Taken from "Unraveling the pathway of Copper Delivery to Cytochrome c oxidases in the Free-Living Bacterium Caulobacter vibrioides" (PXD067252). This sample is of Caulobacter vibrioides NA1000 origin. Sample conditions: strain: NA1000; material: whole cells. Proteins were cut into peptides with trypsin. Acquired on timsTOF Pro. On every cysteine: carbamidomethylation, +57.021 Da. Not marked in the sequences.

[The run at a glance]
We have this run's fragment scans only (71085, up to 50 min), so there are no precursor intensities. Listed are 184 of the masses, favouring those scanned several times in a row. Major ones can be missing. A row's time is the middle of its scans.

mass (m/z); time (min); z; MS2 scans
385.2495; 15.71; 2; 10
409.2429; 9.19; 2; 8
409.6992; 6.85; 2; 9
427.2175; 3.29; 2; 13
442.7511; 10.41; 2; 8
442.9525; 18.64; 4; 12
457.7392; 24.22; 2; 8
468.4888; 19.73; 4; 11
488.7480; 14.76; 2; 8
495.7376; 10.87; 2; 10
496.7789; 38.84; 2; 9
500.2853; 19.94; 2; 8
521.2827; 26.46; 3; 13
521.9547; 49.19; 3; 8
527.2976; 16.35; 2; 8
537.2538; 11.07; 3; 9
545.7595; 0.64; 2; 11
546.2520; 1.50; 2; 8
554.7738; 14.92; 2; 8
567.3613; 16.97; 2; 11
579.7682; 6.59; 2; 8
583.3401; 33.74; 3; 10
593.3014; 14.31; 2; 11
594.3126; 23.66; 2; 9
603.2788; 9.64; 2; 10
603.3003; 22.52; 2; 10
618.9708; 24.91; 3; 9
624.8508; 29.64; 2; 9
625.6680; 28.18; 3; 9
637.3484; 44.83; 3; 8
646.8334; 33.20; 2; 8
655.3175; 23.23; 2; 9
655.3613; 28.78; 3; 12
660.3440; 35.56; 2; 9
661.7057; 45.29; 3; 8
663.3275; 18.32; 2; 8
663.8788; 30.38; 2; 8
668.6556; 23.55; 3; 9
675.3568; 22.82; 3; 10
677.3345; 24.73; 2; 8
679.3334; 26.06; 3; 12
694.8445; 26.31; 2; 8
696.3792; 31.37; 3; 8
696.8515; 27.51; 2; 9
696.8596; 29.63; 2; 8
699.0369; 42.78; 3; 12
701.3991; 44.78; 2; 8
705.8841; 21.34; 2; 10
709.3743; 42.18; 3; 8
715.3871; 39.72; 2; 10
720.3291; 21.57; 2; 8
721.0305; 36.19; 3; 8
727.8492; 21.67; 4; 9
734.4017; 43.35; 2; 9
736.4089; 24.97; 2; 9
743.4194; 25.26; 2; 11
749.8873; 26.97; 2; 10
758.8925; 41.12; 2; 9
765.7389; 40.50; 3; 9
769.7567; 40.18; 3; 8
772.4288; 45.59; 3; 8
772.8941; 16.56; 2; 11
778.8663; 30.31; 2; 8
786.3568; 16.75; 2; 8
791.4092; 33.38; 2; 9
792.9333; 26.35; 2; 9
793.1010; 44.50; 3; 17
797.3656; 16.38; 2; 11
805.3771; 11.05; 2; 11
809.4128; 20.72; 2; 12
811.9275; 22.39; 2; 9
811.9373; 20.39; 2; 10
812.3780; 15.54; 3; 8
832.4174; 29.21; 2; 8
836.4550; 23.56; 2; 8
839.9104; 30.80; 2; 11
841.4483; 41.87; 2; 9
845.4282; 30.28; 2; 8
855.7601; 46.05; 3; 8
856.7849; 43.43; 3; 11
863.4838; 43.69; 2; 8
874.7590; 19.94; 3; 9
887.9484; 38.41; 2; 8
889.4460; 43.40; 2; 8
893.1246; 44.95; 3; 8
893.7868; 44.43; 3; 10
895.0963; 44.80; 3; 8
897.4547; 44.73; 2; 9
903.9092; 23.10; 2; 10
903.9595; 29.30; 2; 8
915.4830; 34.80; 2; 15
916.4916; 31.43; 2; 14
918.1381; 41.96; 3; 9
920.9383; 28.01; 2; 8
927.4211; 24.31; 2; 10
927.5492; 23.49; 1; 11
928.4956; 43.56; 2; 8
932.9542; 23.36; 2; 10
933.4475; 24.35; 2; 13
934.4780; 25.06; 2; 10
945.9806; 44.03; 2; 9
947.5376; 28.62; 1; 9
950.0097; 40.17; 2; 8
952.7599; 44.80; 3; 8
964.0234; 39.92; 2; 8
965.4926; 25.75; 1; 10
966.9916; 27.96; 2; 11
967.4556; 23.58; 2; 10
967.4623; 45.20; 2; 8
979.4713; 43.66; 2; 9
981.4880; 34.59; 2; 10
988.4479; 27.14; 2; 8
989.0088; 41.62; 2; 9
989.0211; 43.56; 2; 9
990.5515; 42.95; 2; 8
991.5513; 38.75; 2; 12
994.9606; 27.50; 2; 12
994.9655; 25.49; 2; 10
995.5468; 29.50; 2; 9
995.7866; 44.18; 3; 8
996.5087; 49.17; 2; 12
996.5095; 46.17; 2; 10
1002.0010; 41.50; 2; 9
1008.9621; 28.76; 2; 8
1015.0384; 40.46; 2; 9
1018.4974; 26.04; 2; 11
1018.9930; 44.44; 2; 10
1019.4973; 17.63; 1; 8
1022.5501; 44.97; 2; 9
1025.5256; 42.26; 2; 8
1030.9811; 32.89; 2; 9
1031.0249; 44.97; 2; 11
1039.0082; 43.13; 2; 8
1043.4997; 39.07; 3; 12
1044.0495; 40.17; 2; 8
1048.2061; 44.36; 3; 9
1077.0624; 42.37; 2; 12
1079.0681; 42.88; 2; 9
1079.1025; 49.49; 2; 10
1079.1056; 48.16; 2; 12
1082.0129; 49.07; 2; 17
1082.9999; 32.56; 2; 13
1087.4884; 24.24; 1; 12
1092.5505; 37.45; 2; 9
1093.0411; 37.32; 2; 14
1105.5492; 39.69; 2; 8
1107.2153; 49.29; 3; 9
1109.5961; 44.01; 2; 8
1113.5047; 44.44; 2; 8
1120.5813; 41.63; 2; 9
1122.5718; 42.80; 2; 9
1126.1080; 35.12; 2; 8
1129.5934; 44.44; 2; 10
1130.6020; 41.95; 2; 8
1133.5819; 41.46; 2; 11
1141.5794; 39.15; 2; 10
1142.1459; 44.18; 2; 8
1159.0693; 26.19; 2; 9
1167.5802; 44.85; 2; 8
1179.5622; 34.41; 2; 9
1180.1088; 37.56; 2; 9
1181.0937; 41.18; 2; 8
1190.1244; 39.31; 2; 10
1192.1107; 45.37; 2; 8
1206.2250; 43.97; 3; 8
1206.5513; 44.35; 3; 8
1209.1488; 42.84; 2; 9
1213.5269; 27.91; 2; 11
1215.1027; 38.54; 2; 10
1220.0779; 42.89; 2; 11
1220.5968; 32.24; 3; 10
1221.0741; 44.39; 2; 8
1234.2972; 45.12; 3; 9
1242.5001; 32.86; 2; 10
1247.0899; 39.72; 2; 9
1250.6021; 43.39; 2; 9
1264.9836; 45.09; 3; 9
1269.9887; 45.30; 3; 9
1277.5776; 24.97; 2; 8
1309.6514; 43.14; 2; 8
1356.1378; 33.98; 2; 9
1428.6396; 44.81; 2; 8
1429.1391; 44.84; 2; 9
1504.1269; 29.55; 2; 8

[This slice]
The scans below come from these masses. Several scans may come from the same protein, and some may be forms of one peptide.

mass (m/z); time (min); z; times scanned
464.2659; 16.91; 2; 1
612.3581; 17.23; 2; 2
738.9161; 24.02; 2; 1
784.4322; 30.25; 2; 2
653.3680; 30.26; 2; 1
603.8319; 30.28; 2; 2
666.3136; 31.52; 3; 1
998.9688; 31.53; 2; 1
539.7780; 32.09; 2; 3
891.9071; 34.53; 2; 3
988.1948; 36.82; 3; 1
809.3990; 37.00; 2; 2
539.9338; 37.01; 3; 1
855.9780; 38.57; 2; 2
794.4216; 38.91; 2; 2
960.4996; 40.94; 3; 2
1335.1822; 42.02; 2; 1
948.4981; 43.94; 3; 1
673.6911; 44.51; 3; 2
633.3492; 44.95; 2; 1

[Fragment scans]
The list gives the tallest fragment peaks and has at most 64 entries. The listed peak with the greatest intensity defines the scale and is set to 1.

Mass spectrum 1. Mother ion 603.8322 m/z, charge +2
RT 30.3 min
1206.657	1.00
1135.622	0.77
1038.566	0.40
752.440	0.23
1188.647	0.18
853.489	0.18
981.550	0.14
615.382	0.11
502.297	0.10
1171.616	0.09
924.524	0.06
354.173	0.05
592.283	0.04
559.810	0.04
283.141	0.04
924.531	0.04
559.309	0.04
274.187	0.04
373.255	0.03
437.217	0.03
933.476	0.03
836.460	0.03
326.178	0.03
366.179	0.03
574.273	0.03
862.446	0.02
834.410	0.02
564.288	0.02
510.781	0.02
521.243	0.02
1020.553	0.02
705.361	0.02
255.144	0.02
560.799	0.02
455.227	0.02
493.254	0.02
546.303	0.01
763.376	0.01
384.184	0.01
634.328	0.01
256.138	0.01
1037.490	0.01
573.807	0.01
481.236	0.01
Best candidate: APGGATHLEVVR
Posterior probability: 99%
Also possible: nothing close
Source protein: Protein-glutamate methylesterase/protein-glutamine glutaminase 1 (cheB1, O87717)
Peak annotations:
* 1206.657 = prec
* 1135.622 = y11
* 1038.566 = y10
* 752.440 = y6
* 853.489 = y7
* 981.550 = y9
* 615.382 = y5
* 502.297 = y4
* 924.524 = y8
* 354.173 = b5
* 592.283 = b7
* 559.810 = y11-18^2 isotope
* 283.141 = b4
* 559.309 = y11-18^2
* 274.187 = y2
* 373.255 = y3
* 437.217 = b6-18
* 933.476 = b10
* 836.460 = y7-17
* 574.273 = b7-18
* 834.410 = b9
* 564.288 = a7
* 510.781 = y10-18^2
* 521.243 = int PGGATH
* 1020.553 = y10-18
* 705.361 = b8
* 255.144 = a4
* 455.227 = b6
* 384.184 = int PGGAT
* 481.236 = int THLE

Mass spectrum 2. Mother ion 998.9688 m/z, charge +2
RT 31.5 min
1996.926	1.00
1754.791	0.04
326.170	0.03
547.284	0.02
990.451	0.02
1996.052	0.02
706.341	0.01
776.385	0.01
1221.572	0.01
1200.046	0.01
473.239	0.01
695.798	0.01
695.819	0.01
Best candidate: LETFVDANGKEMDDVASR
Posterior probability: 60%
Also possible: nothing close
Source protein: Glutathione hydrolase proenzyme (CCNA_01035, A0A0H3C5B7), if the peptide is right
Peak annotations:
* 1996.926 = prec
* 1754.791 = y16
* 326.170 = b3-18
* 547.284 = y5
* 990.451 = prec-17^2
* 776.385 = b7
* 1221.572 = y11
* 473.239 = b4-18
* 695.798 = y13-17^2

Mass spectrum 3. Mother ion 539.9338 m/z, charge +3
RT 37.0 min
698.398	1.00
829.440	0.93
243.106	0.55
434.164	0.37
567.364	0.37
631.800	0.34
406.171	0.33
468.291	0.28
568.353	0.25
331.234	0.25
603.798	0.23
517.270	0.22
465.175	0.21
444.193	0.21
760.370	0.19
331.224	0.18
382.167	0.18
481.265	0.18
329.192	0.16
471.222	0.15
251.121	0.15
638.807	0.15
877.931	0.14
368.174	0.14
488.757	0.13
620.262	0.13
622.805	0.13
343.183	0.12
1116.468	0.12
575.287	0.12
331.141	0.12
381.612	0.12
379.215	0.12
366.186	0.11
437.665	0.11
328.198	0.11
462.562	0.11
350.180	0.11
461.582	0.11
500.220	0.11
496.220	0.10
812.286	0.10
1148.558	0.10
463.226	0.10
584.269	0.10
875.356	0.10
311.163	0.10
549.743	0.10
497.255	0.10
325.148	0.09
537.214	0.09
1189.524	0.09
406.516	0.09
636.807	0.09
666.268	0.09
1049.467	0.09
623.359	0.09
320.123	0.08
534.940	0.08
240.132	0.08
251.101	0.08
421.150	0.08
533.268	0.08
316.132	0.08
Best candidate: AGNIGGDGFMMVHLAK
Posterior probability: 99%
Also possible: nothing close
Source protein: Glutathione hydrolase proenzyme (CCNA_01035, A0A0H3C5B7)
Peak annotations:
* 698.398 = y6
* 829.440 = y7
* 243.106 = b3
* 567.364 = y5
* 631.800 = y12^2
* 468.291 = y4
* 331.234 = y3
* 517.270 = y9^2
* 368.174 = int MVH
* 488.757 = y8^2
* 622.805 = y12-18^2
* 1148.558 = y10
* 320.123 = int DGF

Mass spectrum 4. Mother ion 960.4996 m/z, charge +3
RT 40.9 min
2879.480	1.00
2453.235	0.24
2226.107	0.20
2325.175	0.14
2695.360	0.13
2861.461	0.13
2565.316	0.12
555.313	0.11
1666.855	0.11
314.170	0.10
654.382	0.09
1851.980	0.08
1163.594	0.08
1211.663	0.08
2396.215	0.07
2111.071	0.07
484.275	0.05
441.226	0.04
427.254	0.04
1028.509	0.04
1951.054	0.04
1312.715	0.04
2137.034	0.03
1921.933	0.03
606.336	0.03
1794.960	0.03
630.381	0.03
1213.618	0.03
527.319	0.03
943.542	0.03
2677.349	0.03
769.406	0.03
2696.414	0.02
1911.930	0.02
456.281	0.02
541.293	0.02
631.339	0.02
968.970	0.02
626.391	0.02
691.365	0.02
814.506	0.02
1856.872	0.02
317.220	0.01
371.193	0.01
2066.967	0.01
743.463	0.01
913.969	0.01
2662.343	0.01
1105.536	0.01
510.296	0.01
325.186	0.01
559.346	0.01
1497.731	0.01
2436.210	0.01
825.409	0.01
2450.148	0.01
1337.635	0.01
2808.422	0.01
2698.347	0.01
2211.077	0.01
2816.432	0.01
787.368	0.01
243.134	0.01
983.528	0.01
Best candidate: ALELGAVDCVGKPADATGT[Dehydrated]QEALAEIVAK
Posterior probability: 80%
Also possible: nothing close
Source protein: Protein-glutamate methylesterase/protein-glutamine glutaminase 1 (cheB1, O87717), if the peptide is right
Peak annotations:
* 2879.480 = prec
* 2453.235 = y25
* 2226.107 = y22
* 2325.175 = y23
* 2695.360 = y27
* 555.313 = b6
* 1666.855 = y17
* 314.170 = b3
* 654.382 = b7
* 1851.980 = y19
* 1211.663 = y12
* 2396.215 = y24
* 2111.071 = y21
* 484.275 = b5
* 427.254 = b4
* 1028.509 = b10
* 1951.054 = y20
* 1312.715 = y13
* 2137.034 = b22
* 606.336 = y12^2
* 1794.960 = y18
* 630.381 = y6
* 1213.618 = b12
* 527.319 = a6
* 943.542 = y9
* 2677.349 = y27-18
* 769.406 = b8
* 456.281 = a5
* 968.970 = b20^2
* 626.391 = a7
* 691.365 = b14^2
* 814.506 = y8
* 317.220 = y3
* 371.193 = int ELGA
* 743.463 = y7
* 2662.343 = b27
* 559.346 = y5
* 2436.210 = y25-17
* 825.409 = y17-17^2
* 2450.148 = b25
* 2808.422 = y28
* 243.134 = int LE

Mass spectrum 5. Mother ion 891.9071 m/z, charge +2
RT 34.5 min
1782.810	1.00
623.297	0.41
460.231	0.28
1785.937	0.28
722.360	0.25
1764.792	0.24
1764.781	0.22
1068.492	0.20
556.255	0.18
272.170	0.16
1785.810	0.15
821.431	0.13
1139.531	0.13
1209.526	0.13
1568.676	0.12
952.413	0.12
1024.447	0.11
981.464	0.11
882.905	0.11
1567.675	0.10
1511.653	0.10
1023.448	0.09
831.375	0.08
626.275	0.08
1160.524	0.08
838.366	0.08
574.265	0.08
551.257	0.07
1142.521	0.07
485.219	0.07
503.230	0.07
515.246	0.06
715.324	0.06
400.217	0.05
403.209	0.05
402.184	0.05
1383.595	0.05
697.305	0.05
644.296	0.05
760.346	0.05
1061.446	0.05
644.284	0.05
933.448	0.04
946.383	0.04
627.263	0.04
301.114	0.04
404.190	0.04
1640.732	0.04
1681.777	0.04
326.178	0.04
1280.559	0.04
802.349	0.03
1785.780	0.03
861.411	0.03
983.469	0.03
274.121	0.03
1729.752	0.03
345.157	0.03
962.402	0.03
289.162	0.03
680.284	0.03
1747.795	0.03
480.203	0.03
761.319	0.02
Best candidate: TLGQDEASCVVYGMPR
Posterior probability: 99%
Also possible: nothing close
Source protein: Protein-glutamate methylesterase/protein-glutamine glutaminase 1 (cheB1, O87717)
Peak annotations:
* 1782.810 = prec
* 623.297 = y5
* 460.231 = y4
* 722.360 = y6
* 1068.492 = y9
* 272.170 = y2
* 821.431 = y7
* 1139.531 = y10
* 1568.676 = y14
* 981.464 = y8
* 882.905 = prec-18^2
* 1511.653 = b14
* 626.275 = b6-18
* 1160.524 = b11
* 1142.521 = b11-18
* 515.246 = b5
* 715.324 = b7
* 400.217 = b4
* 403.209 = y3
* 1383.595 = y12
* 697.305 = b7-18
* 1061.446 = b10
* 644.284 = b6
* 627.263 = b6-17
* 301.114 = int GQD
* 1681.777 = y15
* 802.349 = b8
* 962.402 = b9
Likely interfering peptide: AAMAGTAWANDTAFDNR, charge 2, m/z 891.90; its peaks: b3 274.121, y2 289.162, b4 345.157, y3 404.190, b6 503.230, y4 551.257, b7 574.265, b8 760.346, b9 831.375, y7 838.366, y8 952.413, y9 1023.448, y10 1209.526, y11 1280.559

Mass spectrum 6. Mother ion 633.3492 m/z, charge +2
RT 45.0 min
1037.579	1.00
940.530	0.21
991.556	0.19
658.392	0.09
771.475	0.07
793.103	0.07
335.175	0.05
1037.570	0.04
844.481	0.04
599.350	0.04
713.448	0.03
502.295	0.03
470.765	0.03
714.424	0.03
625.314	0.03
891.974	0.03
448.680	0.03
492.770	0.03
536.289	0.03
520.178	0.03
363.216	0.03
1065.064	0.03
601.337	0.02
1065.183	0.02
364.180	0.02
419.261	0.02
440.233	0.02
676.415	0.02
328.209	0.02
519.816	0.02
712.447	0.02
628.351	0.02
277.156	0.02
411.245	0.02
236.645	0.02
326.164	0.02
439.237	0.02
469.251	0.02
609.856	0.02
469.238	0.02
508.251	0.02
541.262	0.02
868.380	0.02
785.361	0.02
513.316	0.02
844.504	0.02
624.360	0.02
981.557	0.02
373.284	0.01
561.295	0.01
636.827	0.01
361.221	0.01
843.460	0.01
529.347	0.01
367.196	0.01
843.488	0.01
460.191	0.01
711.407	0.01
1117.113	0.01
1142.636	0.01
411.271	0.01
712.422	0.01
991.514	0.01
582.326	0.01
Best candidate: DLPPMLPDVLR
Posterior probability: 99%
Also possible: nothing close
Source protein: Capsular polysaccharide biosynthesis protein (CCNA_01924, A0A0H3C935)
Peak annotations:
* 1037.579 = y9
* 940.530 = y8
* 599.350 = y5
* 502.295 = y4
* 470.765 = y8^2
* 536.289 = int PPMLP
* 712.447 = y6
* 439.237 = int LPPM
* 843.488 = y7
* 582.326 = y5-17

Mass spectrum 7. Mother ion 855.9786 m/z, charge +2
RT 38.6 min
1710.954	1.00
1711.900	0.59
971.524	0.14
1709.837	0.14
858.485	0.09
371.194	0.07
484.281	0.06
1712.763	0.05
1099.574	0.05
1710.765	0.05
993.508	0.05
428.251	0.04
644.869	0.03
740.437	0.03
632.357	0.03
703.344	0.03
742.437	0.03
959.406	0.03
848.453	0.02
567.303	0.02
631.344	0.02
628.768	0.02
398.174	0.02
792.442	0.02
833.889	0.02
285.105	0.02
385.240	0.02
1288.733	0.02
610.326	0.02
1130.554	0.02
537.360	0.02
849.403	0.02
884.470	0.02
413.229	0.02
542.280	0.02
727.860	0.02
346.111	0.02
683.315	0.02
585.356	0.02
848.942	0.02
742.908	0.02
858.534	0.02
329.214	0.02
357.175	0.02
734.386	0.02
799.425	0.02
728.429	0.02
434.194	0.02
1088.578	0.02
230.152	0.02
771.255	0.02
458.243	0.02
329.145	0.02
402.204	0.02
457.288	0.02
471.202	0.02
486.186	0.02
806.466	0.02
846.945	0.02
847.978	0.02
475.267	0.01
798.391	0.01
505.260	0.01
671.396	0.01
Best candidate: AGEILKQPELAWSLR
Posterior probability: 90%
Also possible: nothing close
Source protein: Glutathione hydrolase proenzyme (CCNA_01035, A0A0H3C5B7)
Peak annotations:
* 1710.954 = prec
* 971.524 = y8
* 371.194 = b4
* 484.281 = b5
* 740.437 = b7
* 632.357 = y5

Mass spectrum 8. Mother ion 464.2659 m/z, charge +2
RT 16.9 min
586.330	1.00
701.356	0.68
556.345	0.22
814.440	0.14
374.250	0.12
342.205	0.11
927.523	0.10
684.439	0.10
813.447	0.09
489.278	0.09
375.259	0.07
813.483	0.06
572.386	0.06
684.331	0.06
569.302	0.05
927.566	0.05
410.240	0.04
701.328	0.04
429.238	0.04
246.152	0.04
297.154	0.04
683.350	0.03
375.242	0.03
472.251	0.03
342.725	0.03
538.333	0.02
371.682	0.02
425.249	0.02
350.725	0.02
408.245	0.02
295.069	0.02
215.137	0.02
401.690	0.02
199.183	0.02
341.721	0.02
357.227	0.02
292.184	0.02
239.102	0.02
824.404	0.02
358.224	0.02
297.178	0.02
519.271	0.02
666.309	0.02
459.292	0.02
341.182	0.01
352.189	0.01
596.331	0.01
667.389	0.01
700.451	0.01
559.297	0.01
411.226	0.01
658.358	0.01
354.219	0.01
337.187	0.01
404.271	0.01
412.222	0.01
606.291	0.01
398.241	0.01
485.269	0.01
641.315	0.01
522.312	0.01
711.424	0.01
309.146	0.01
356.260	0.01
Best candidate: LIDPDKAR
Posterior probability: 99%
Also possible: nothing close
Source protein: Glutathione hydrolase proenzyme (CCNA_01035, A0A0H3C5B7)
Peak annotations:
* 586.330 = y5
* 701.356 = y6
* 814.440 = y7
* 374.250 = y3
* 342.205 = b3
* 927.523 = prec
* 489.278 = y4
* 684.331 = y6-17
* 569.302 = y5-17
* 246.152 = y2
* 683.350 = y6-18
* 472.251 = y4-17
* 199.183 = a2
* 357.227 = y3-17
* 341.182 = int PDK

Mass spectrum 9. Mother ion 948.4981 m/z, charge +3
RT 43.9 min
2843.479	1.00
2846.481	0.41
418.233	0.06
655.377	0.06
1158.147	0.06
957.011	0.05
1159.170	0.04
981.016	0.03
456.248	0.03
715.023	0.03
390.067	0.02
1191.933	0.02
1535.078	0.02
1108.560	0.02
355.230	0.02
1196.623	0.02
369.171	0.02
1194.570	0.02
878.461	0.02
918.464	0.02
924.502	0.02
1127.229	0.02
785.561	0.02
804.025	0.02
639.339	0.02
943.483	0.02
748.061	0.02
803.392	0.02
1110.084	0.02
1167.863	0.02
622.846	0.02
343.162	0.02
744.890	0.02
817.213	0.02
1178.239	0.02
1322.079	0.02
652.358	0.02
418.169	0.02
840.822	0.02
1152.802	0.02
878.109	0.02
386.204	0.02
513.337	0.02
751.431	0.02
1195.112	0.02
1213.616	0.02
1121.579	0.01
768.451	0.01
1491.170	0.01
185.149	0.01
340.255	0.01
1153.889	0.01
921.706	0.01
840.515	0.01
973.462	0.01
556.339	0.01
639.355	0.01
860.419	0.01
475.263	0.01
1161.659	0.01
Best candidate: LVAGDPVSGHRPSVDVLFNSVAHAVGDK
Posterior probability: 60%
Also possible: nothing close
Source protein: Protein-glutamate methylesterase/protein-glutamine glutaminase 1 (cheB1, O87717), if the peptide is right
Peak annotations:
* 2843.479 = prec
* 418.233 = y4
* 981.016 = b19^2
* 456.248 = b5
* 652.358 = b7
* 1213.616 = b24^2

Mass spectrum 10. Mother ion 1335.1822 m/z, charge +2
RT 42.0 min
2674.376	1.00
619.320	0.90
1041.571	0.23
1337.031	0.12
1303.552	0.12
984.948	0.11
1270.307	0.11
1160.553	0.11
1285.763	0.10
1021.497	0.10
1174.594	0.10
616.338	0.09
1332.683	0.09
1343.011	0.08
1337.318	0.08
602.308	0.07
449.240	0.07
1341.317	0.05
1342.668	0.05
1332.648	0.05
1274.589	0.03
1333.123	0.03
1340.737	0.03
Best candidate: SLISAALNRDPDIEVVGGAGDPFEAR
Posterior probability: 60%
Also possible: nothing close
Source protein: Protein-glutamate methylesterase/protein-glutamine glutaminase 1 (cheB1, O87717), if the peptide is right
Peak annotations:
* 619.320 = y5
* 1041.571 = b10
* 1174.594 = y12

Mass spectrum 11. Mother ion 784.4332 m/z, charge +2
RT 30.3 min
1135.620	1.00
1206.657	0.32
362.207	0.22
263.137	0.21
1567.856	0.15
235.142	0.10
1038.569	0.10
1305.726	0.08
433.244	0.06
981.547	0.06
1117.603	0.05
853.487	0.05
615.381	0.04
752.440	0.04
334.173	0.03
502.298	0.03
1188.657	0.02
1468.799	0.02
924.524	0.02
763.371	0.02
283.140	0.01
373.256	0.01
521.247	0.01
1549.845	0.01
Compared with scan 1, the neutral mass is about 361.20 Da heavier. Recurring here: scan 1's y4, y5, y6, y7, y8, y9, y10 and y11.
Best candidate: VYVAPGGATHLEVVR
Posterior probability: 99%
Also possible: nothing close
Source protein: Protein-glutamate methylesterase/protein-glutamine glutaminase 1 (cheB1, O87717)
Peak annotations:
* 1135.620 = y11
* 1206.657 = y12
* 362.207 = b3
* 263.137 = b2
* 1567.856 = prec
* 235.142 = a2
* 1038.569 = y10
* 1305.726 = y13
* 433.244 = b4
* 981.547 = y9
* 1117.603 = y11-18
* 853.487 = y7
* 615.381 = y5
* 752.440 = y6
* 334.173 = int YVA
* 502.298 = y4
* 1188.657 = y12-18
* 1468.799 = y14
* 924.524 = y8
* 283.140 = int APGG
* 373.256 = y3
* 521.247 = int PGGATH

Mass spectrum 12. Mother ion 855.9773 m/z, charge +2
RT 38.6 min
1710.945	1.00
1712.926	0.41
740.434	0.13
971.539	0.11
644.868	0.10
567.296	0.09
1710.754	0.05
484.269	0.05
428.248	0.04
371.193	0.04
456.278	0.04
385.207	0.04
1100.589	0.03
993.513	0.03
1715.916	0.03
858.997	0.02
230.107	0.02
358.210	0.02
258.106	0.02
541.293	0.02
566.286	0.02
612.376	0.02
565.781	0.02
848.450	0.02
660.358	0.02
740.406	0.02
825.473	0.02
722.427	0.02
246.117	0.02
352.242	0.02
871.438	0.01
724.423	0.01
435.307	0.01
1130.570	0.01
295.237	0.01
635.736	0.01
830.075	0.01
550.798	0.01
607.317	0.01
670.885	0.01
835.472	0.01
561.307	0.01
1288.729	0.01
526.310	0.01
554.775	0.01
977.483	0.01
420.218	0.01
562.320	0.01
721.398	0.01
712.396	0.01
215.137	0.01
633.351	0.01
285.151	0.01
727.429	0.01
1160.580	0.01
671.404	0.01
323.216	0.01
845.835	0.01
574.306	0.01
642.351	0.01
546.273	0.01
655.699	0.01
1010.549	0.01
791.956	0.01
The same precursor as scan 7 and at about the same time. The peaks in common include that scan's b4, b5, b7 and y8.
Best candidate: AGEILKQPELAWSLR
Posterior probability: 99%
Also possible: nothing close
Source protein: Glutathione hydrolase proenzyme (CCNA_01035, A0A0H3C5B7)
Peak annotations:
* 740.434 = b7
* 971.539 = y8
* 484.269 = b5
* 371.193 = b4
* 358.210 = y3-17
* 258.106 = b3
* 541.293 = y9-18^2
* 612.376 = b6
* 660.358 = b12-17^2
* 722.427 = b7-18
* 670.885 = y11^2
* 561.307 = y4
* 712.396 = b13^2
* 727.429 = y12^2
* 791.956 = y13^2

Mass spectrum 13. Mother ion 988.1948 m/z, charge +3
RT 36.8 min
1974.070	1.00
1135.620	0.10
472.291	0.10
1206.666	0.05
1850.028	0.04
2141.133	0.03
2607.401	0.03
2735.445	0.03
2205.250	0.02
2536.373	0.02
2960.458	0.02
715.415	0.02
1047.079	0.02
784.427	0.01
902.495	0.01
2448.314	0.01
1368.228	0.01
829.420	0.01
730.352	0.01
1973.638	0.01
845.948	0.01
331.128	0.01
Best candidate: VQEASDGALLEPGKVYVAPGGATHLEVVR
Posterior probability: 90%
Also possible: nothing close
Source protein: Protein-glutamate methylesterase/protein-glutamine glutaminase 1 (cheB1, O87717)
Peak annotations:
* 1135.620 = y11
* 1206.666 = y12
* 1850.028 = y18
* 2735.445 = y27
* 2205.250 = y21
* 784.427 = y15^2
* 2448.314 = y24
* 1368.228 = y27^2
* 829.420 = b16^2

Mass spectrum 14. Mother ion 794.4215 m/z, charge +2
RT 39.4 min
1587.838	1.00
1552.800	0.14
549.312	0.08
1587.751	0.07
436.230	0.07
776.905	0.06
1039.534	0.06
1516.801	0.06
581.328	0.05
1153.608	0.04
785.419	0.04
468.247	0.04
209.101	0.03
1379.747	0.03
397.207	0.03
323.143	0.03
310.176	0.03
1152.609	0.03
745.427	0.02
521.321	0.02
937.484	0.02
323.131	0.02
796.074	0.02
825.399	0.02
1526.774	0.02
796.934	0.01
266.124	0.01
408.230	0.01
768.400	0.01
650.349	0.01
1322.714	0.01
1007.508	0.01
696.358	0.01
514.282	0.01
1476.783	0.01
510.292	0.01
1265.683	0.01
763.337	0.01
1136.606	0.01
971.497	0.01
Best candidate: AHGGLITLEDLASYK
Posterior probability: 99%
Also possible: nothing close
Source protein: Glutathione hydrolase proenzyme (CCNA_01035, A0A0H3C5B7)
Peak annotations:
* 1587.838 = prec
* 549.312 = b6
* 436.230 = b5
* 1039.534 = y9
* 1516.801 = y14
* 581.328 = y5
* 785.419 = prec-18^2
* 468.247 = y4
* 209.101 = b2
* 1379.747 = y13
* 397.207 = y3
* 323.143 = b4
* 310.176 = y2
* 1152.609 = y10
* 745.427 = b8-18
* 521.321 = a6
* 825.399 = y7
* 266.124 = b3
* 1322.714 = y12
* 1007.508 = b10
* 696.358 = y6
* 1265.683 = y11

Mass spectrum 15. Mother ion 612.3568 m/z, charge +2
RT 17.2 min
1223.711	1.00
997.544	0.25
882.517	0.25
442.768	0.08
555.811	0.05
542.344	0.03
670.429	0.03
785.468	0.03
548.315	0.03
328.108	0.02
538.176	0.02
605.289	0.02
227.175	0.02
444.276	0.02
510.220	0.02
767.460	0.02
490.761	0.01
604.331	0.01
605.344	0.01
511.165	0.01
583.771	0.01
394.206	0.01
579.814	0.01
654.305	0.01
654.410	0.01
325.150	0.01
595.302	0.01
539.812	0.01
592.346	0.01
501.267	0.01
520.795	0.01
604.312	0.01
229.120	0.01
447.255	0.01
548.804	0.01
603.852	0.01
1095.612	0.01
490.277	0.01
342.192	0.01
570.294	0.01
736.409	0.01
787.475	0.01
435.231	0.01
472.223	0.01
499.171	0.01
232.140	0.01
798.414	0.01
Relative to scan 8, this peptide measures about 296.18 Da heavier. Shifted by that mass: scan 8's y2 to 542.344 (y5 here), y3 to 670.429 (y6 here), y4 to 785.468 (y7 here), y5 to 882.517 (y8 here), y6 to 997.544 (y9 here).
Best candidate: LIDPDKARPAK
Posterior probability: 99%
Also possible: nothing close
Source protein: Glutathione hydrolase proenzyme (CCNA_01035, A0A0H3C5B7)
Peak annotations:
* 1223.711 = prec
* 997.544 = y9
* 882.517 = y8
* 555.811 = y10^2
* 542.344 = y5
* 670.429 = y6
* 785.468 = y7
* 227.175 = b2
* 767.460 = y7-18
* 490.761 = y9-17^2
* 603.852 = prec-17^2
* 490.277 = y9-18^2

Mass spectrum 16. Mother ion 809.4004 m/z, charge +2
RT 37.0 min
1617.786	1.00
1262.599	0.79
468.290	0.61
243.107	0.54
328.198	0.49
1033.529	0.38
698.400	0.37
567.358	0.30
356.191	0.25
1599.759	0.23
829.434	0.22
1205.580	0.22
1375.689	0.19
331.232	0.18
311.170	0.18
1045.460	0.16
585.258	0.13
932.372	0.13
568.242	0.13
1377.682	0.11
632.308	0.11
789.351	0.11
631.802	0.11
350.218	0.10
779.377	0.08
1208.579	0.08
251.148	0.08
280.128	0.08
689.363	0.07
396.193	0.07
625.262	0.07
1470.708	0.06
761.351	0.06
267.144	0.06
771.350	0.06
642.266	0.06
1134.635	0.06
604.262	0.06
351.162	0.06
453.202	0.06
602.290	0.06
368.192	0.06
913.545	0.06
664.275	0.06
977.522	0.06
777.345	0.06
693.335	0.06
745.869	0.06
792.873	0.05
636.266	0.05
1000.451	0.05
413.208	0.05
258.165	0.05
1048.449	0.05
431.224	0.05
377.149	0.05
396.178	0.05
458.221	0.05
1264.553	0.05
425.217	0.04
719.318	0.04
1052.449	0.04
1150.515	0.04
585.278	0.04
Same neutral mass as scan 3, in a different charge state and at about the same time. The peaks in common include that scan's b3, y3, y4, y5, y6, y7 and y12^2.
Best candidate: AGNIGGDGFMMVHLAK
Posterior probability: 99%
Also possible: nothing close
Source protein: Glutathione hydrolase proenzyme (CCNA_01035, A0A0H3C5B7)
Peak annotations:
* 1617.786 = prec
* 1262.599 = y12
* 468.290 = y4
* 243.107 = b3
* 328.198 = a4
* 1033.529 = y9
* 698.400 = y6
* 567.358 = y5
* 356.191 = b4
* 829.434 = y7
* 1205.580 = y11
* 1375.689 = y13
* 331.232 = y3
* 585.258 = b7
* 568.242 = b7-17
* 632.308 = y12^2 isotope
* 789.351 = b9
* 631.802 = y12^2
* 350.218 = int VHL
* 251.148 = int HL
* 396.193 = b5-17
* 625.262 = b8-17
* 761.351 = a9
* 771.350 = b9-18
* 453.202 = b6-17
* 413.208 = b5
* 1150.515 = b12

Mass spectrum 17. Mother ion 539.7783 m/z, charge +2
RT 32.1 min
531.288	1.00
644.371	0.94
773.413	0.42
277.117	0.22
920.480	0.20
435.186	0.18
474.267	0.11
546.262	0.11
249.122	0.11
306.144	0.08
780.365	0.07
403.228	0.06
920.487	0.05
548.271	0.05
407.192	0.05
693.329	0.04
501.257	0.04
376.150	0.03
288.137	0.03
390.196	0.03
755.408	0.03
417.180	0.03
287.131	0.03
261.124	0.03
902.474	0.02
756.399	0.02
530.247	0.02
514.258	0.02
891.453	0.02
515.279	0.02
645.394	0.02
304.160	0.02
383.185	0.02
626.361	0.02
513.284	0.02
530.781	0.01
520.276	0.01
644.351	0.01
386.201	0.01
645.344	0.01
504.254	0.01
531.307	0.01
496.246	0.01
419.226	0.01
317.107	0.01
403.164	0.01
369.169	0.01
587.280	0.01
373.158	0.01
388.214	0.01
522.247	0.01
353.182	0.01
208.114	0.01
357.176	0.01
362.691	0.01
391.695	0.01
Best candidate: SAFEIGAVER
Posterior probability: 99%
Also possible: nothing close
Source protein: Protein-glutamate methylesterase/protein-glutamine glutaminase 1 (cheB1, O87717)
Peak annotations:
* 531.288 = y5
* 644.371 = y6
* 773.413 = y7
* 277.117 = int FE
* 435.186 = b4
* 474.267 = y4
* 249.122 = int FE-28
* 306.144 = b3
* 403.228 = y3
* 920.487 = y8
* 548.271 = b5
* 407.192 = a4
* 288.137 = b3-18
* 755.408 = y7-18
* 417.180 = b4-18
* 287.131 = y2-17
* 902.474 = y8-18
* 514.258 = y5-17
* 304.160 = y2
* 626.361 = y6-18
* 520.276 = a5
* 386.201 = y3-17
* 587.280 = b6-18
* 357.176 = int GAVE

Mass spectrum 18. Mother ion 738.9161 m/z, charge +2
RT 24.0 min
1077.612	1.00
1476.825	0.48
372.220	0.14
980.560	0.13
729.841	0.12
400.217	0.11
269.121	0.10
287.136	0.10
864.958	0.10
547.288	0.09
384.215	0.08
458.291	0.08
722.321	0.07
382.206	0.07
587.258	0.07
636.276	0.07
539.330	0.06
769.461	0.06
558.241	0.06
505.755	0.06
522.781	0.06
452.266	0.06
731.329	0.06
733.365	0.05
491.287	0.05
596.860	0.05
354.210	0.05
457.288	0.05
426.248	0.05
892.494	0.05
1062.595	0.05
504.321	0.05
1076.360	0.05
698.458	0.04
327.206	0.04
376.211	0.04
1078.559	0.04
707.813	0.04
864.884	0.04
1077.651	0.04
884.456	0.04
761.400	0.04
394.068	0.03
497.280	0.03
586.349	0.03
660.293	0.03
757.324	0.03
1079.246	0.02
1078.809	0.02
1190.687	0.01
Best candidate: AGGTLPPNALQPGKR
Posterior probability: 90%
Also possible: nothing close
Source protein: Glutathione hydrolase proenzyme (CCNA_01035, A0A0H3C5B7)
Peak annotations:
* 1077.612 = y10
* 1476.825 = prec
* 372.220 = a5
* 980.560 = y9
* 400.217 = b5
* 269.121 = b4-18
* 287.136 = b4
* 382.206 = b5-18
* 769.461 = y7
* 457.288 = y4
* 892.494 = b10
* 761.400 = b9-18
* 497.280 = b6
* 1190.687 = y11

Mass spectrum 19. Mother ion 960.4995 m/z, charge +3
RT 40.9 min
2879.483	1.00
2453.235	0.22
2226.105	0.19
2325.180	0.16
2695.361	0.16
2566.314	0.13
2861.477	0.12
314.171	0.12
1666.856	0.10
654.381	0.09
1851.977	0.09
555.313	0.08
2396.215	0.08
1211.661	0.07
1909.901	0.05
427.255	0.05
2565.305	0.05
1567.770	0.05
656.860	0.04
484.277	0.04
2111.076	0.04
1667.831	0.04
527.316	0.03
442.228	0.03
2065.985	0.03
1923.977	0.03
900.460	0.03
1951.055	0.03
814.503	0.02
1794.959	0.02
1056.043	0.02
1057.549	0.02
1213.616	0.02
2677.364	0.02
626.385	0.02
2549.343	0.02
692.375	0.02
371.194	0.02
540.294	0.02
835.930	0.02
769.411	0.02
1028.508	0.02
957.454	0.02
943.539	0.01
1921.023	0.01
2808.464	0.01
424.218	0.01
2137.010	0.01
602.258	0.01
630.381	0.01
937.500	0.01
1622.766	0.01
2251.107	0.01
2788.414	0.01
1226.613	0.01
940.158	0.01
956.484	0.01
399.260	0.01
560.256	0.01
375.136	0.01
Best candidate: ALELGAVDCVGKPADATGT[Dehydrated]QEALAEIVAK
Posterior probability: 70%
Also possible: ALELGAVDCVGKPADAT[Dehydrated]GTQEALAEIVAK [10%]
Source protein: Protein-glutamate methylesterase/protein-glutamine glutaminase 1 (cheB1, O87717)
Peak annotations, assuming the first:
* 2879.483 = prec
* 2453.235 = y25
* 2226.105 = y22
* 2325.180 = y23
* 2695.361 = y27
* 2566.314 = y26
* 314.171 = b3
* 1666.856 = y17
* 654.381 = b7
* 1851.977 = y19
* 555.313 = b6
* 2396.215 = y24
* 1211.661 = y12
* 427.255 = b4
* 1567.770 = b16
* 656.860 = y13^2
* 484.277 = b5
* 2111.076 = y21
* 527.316 = a6
* 442.228 = int QEAL
* 2065.985 = b21
* 1951.055 = y20
* 814.503 = y8
* 1794.959 = y18
* 1056.043 = y21^2
* 1213.616 = b12
* 2677.364 = y27-18
* 626.385 = a7
* 692.375 = y14^2
* 371.194 = int ELGA
* 769.411 = b8
* 1028.508 = b10
* 943.539 = y9
* 2808.464 = y28
* 2137.010 = b22
* 630.381 = y6
* 399.260 = a4

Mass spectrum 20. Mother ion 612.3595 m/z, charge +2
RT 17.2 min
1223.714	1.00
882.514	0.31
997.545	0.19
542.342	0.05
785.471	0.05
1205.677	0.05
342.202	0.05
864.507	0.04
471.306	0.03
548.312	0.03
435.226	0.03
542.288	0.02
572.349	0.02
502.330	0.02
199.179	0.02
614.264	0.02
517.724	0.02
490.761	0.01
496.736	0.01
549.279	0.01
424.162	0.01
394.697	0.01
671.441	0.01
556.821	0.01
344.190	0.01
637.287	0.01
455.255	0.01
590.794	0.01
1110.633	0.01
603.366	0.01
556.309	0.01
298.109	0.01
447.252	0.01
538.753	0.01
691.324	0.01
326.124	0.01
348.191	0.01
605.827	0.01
The same precursor as scan 15 and at about the same time. The peaks in common include that scan's y5, y7, y8 and y9.
Best candidate: LIDPDKARPAK
Posterior probability: 99%
Also possible: nothing close
Source protein: Glutathione hydrolase proenzyme (CCNA_01035, A0A0H3C5B7)
Peak annotations:
* 1223.714 = prec
* 882.514 = y8
* 997.545 = y9
* 542.342 = y5
* 785.471 = y7
* 342.202 = b3
* 864.507 = y8-18
* 471.306 = y4
* 199.179 = a2
* 490.761 = y9-17^2
* 455.255 = b8^2
* 1110.633 = y10

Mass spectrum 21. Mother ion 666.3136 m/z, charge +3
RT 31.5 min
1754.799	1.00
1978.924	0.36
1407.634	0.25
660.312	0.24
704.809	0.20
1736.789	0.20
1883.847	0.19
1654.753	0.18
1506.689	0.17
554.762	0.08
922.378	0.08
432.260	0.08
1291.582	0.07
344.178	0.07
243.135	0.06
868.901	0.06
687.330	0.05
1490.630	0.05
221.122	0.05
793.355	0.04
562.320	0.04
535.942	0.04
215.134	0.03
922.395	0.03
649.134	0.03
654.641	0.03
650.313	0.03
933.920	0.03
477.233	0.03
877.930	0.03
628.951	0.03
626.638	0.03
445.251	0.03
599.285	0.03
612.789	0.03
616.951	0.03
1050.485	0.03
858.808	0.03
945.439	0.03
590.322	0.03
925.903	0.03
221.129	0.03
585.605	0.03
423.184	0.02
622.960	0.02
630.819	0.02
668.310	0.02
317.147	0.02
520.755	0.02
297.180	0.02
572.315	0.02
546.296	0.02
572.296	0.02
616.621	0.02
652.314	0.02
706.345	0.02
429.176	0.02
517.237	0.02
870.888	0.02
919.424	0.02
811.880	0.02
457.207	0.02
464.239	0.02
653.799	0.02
Best candidate: LETFVDANGKEMDDVASR
Posterior probability: 99%
Also possible: nothing close
Source protein: Glutathione hydrolase proenzyme (CCNA_01035, A0A0H3C5B7)
Peak annotations:
* 1754.799 = y16
* 1407.634 = y13
* 660.312 = prec-18^3
* 1736.789 = y16-18
* 1883.847 = y17
* 1506.689 = y14
* 432.260 = y4
* 344.178 = b3
* 243.135 = b2
* 868.901 = y16-18^2
* 687.330 = b6-18
* 793.355 = y7
* 562.320 = a5
* 922.395 = y8
* 933.920 = y17-17^2
* 477.233 = int ETFV
* 1050.485 = y9
* 590.322 = b5
* 585.605 = y16^3
* 668.310 = b12^2
* 572.315 = b5-18
* 517.237 = y9-17^2

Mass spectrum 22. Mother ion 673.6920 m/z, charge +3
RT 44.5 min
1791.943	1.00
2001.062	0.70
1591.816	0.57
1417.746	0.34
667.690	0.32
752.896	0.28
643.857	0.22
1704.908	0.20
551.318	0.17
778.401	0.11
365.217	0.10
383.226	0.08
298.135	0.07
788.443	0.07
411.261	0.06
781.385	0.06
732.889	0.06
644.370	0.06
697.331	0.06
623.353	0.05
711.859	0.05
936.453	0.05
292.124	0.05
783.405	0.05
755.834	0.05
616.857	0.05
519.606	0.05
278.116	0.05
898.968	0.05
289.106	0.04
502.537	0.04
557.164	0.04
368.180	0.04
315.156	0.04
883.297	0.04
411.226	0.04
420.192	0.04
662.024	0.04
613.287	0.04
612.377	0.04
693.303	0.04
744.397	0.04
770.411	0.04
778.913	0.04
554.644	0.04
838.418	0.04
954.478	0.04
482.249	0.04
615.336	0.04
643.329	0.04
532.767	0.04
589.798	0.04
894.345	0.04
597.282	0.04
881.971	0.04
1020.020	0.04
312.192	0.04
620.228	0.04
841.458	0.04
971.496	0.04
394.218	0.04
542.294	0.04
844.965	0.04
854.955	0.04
Best candidate: QVSLSSMGQSILDLASARR
Posterior probability: 90%
Also possible: nothing close
Source protein: Protein-glutamate methylesterase/protein-glutamine glutaminase 1 (cheB1, O87717)
Peak annotations:
* 1791.943 = y17
* 1591.816 = y15
* 1417.746 = y13
* 667.690 = prec-18^3
* 752.896 = y14^2
* 643.857 = y12^2
* 1704.908 = y16
* 551.318 = y10^2
* 298.135 = b3-17
* 788.443 = y7
* 411.226 = b4-17
* 744.397 = y14-17^2

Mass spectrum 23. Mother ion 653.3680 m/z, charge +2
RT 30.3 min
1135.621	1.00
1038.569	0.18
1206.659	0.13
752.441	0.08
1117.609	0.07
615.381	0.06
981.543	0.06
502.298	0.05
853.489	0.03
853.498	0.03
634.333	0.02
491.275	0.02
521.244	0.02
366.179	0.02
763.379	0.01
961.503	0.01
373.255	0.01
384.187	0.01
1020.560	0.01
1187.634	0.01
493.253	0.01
Against scan 1, this peptide measures about 99.07 Da heavier. Recurring here: scan 1's y3, y4, y5, y6, y7, y9, y10 and y11.
Best candidate: VAPGGATHLEVVR
Posterior probability: 99%
Also possible: nothing close
Source protein: Protein-glutamate methylesterase/protein-glutamine glutaminase 1 (cheB1, O87717)
Peak annotations:
* 1135.621 = y11
* 1038.569 = y10
* 1206.659 = y12
* 752.441 = y6
* 1117.609 = y11-18
* 615.381 = y5
* 981.543 = y9
* 502.298 = y4
* 853.489 = y7
* 491.275 = y9^2
* 521.244 = int PGGATH
* 373.255 = y3
* 384.187 = int PGGAT
* 1020.560 = y10-18

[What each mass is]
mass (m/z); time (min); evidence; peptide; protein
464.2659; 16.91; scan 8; LIDPDKAR; Glutathione hydrolase proenzyme (A0A0H3C5B7)
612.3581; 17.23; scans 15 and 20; LIDPDKARPAK; Glutathione hydrolase proenzyme (A0A0H3C5B7)
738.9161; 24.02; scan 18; AGGTLPPNALQPGKR; Glutathione hydrolase proenzyme (A0A0H3C5B7)
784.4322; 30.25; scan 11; VYVAPGGATHLEVVR; cheB1
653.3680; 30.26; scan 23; VAPGGATHLEVVR; cheB1
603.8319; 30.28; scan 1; APGGATHLEVVR; cheB1
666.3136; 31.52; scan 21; LETFVDANGKEMDDVASR; Glutathione hydrolase proenzyme (A0A0H3C5B7)
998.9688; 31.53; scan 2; LETFVDANGKEMDDVASR (uncertain); Glutathione hydrolase proenzyme (A0A0H3C5B7), if the peptide is right
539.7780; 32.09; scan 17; SAFEIGAVER; cheB1
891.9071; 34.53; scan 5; TLGQDEASCVVYGMPR; cheB1
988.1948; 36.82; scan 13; VQEASDGALLEPGKVYVAPGGATHLEVVR; cheB1
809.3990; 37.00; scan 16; AGNIGGDGFMMVHLAK; Glutathione hydrolase proenzyme (A0A0H3C5B7)
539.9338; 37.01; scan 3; AGNIGGDGFMMVHLAK; Glutathione hydrolase proenzyme (A0A0H3C5B7)
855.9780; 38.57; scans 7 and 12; AGEILKQPELAWSLR; Glutathione hydrolase proenzyme (A0A0H3C5B7)
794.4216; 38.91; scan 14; AHGGLITLEDLASYK; Glutathione hydrolase proenzyme (A0A0H3C5B7)
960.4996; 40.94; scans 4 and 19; ALELGAVDCVGKPADATGT[Dehydrated]QEALAEIVAK (uncertain); cheB1, if the peptide is right
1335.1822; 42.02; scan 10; SLISAALNRDPDIEVVGGAGDPFEAR (uncertain); cheB1, if the peptide is right
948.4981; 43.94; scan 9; LVAGDPVSGHRPSVDVLFNSVAHAVGDK (uncertain); cheB1, if the peptide is right
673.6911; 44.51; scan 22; QVSLSSMGQSILDLASARR; cheB1
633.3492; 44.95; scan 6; DLPPMLPDVLR; Capsular polysaccharide biosynthesis protein (A0A0H3C935)

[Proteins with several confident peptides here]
- Scans 1, 5, 11, 13, 17, 19, 22 and 23: 8 peptides of Protein-glutamate methylesterase/protein-glutamine glutaminase 1 (cheB1, O87717). These scans cover residues 96-124, 210-238 and 300-344 of its 344 residues. Scans 4, 9 and 10 may belong here too.
- Scans 3, 7, 8, 12, 14, 15, 16, 18, 20 and 21: 7 peptides of Glutathione hydrolase proenzyme (CCNA_01035, A0A0H3C5B7). These scans cover residues 141-156, 175-192, 270-284, 309-323, 418-428 and 497-511 of its 630 residues. Scan 2 may belong here too.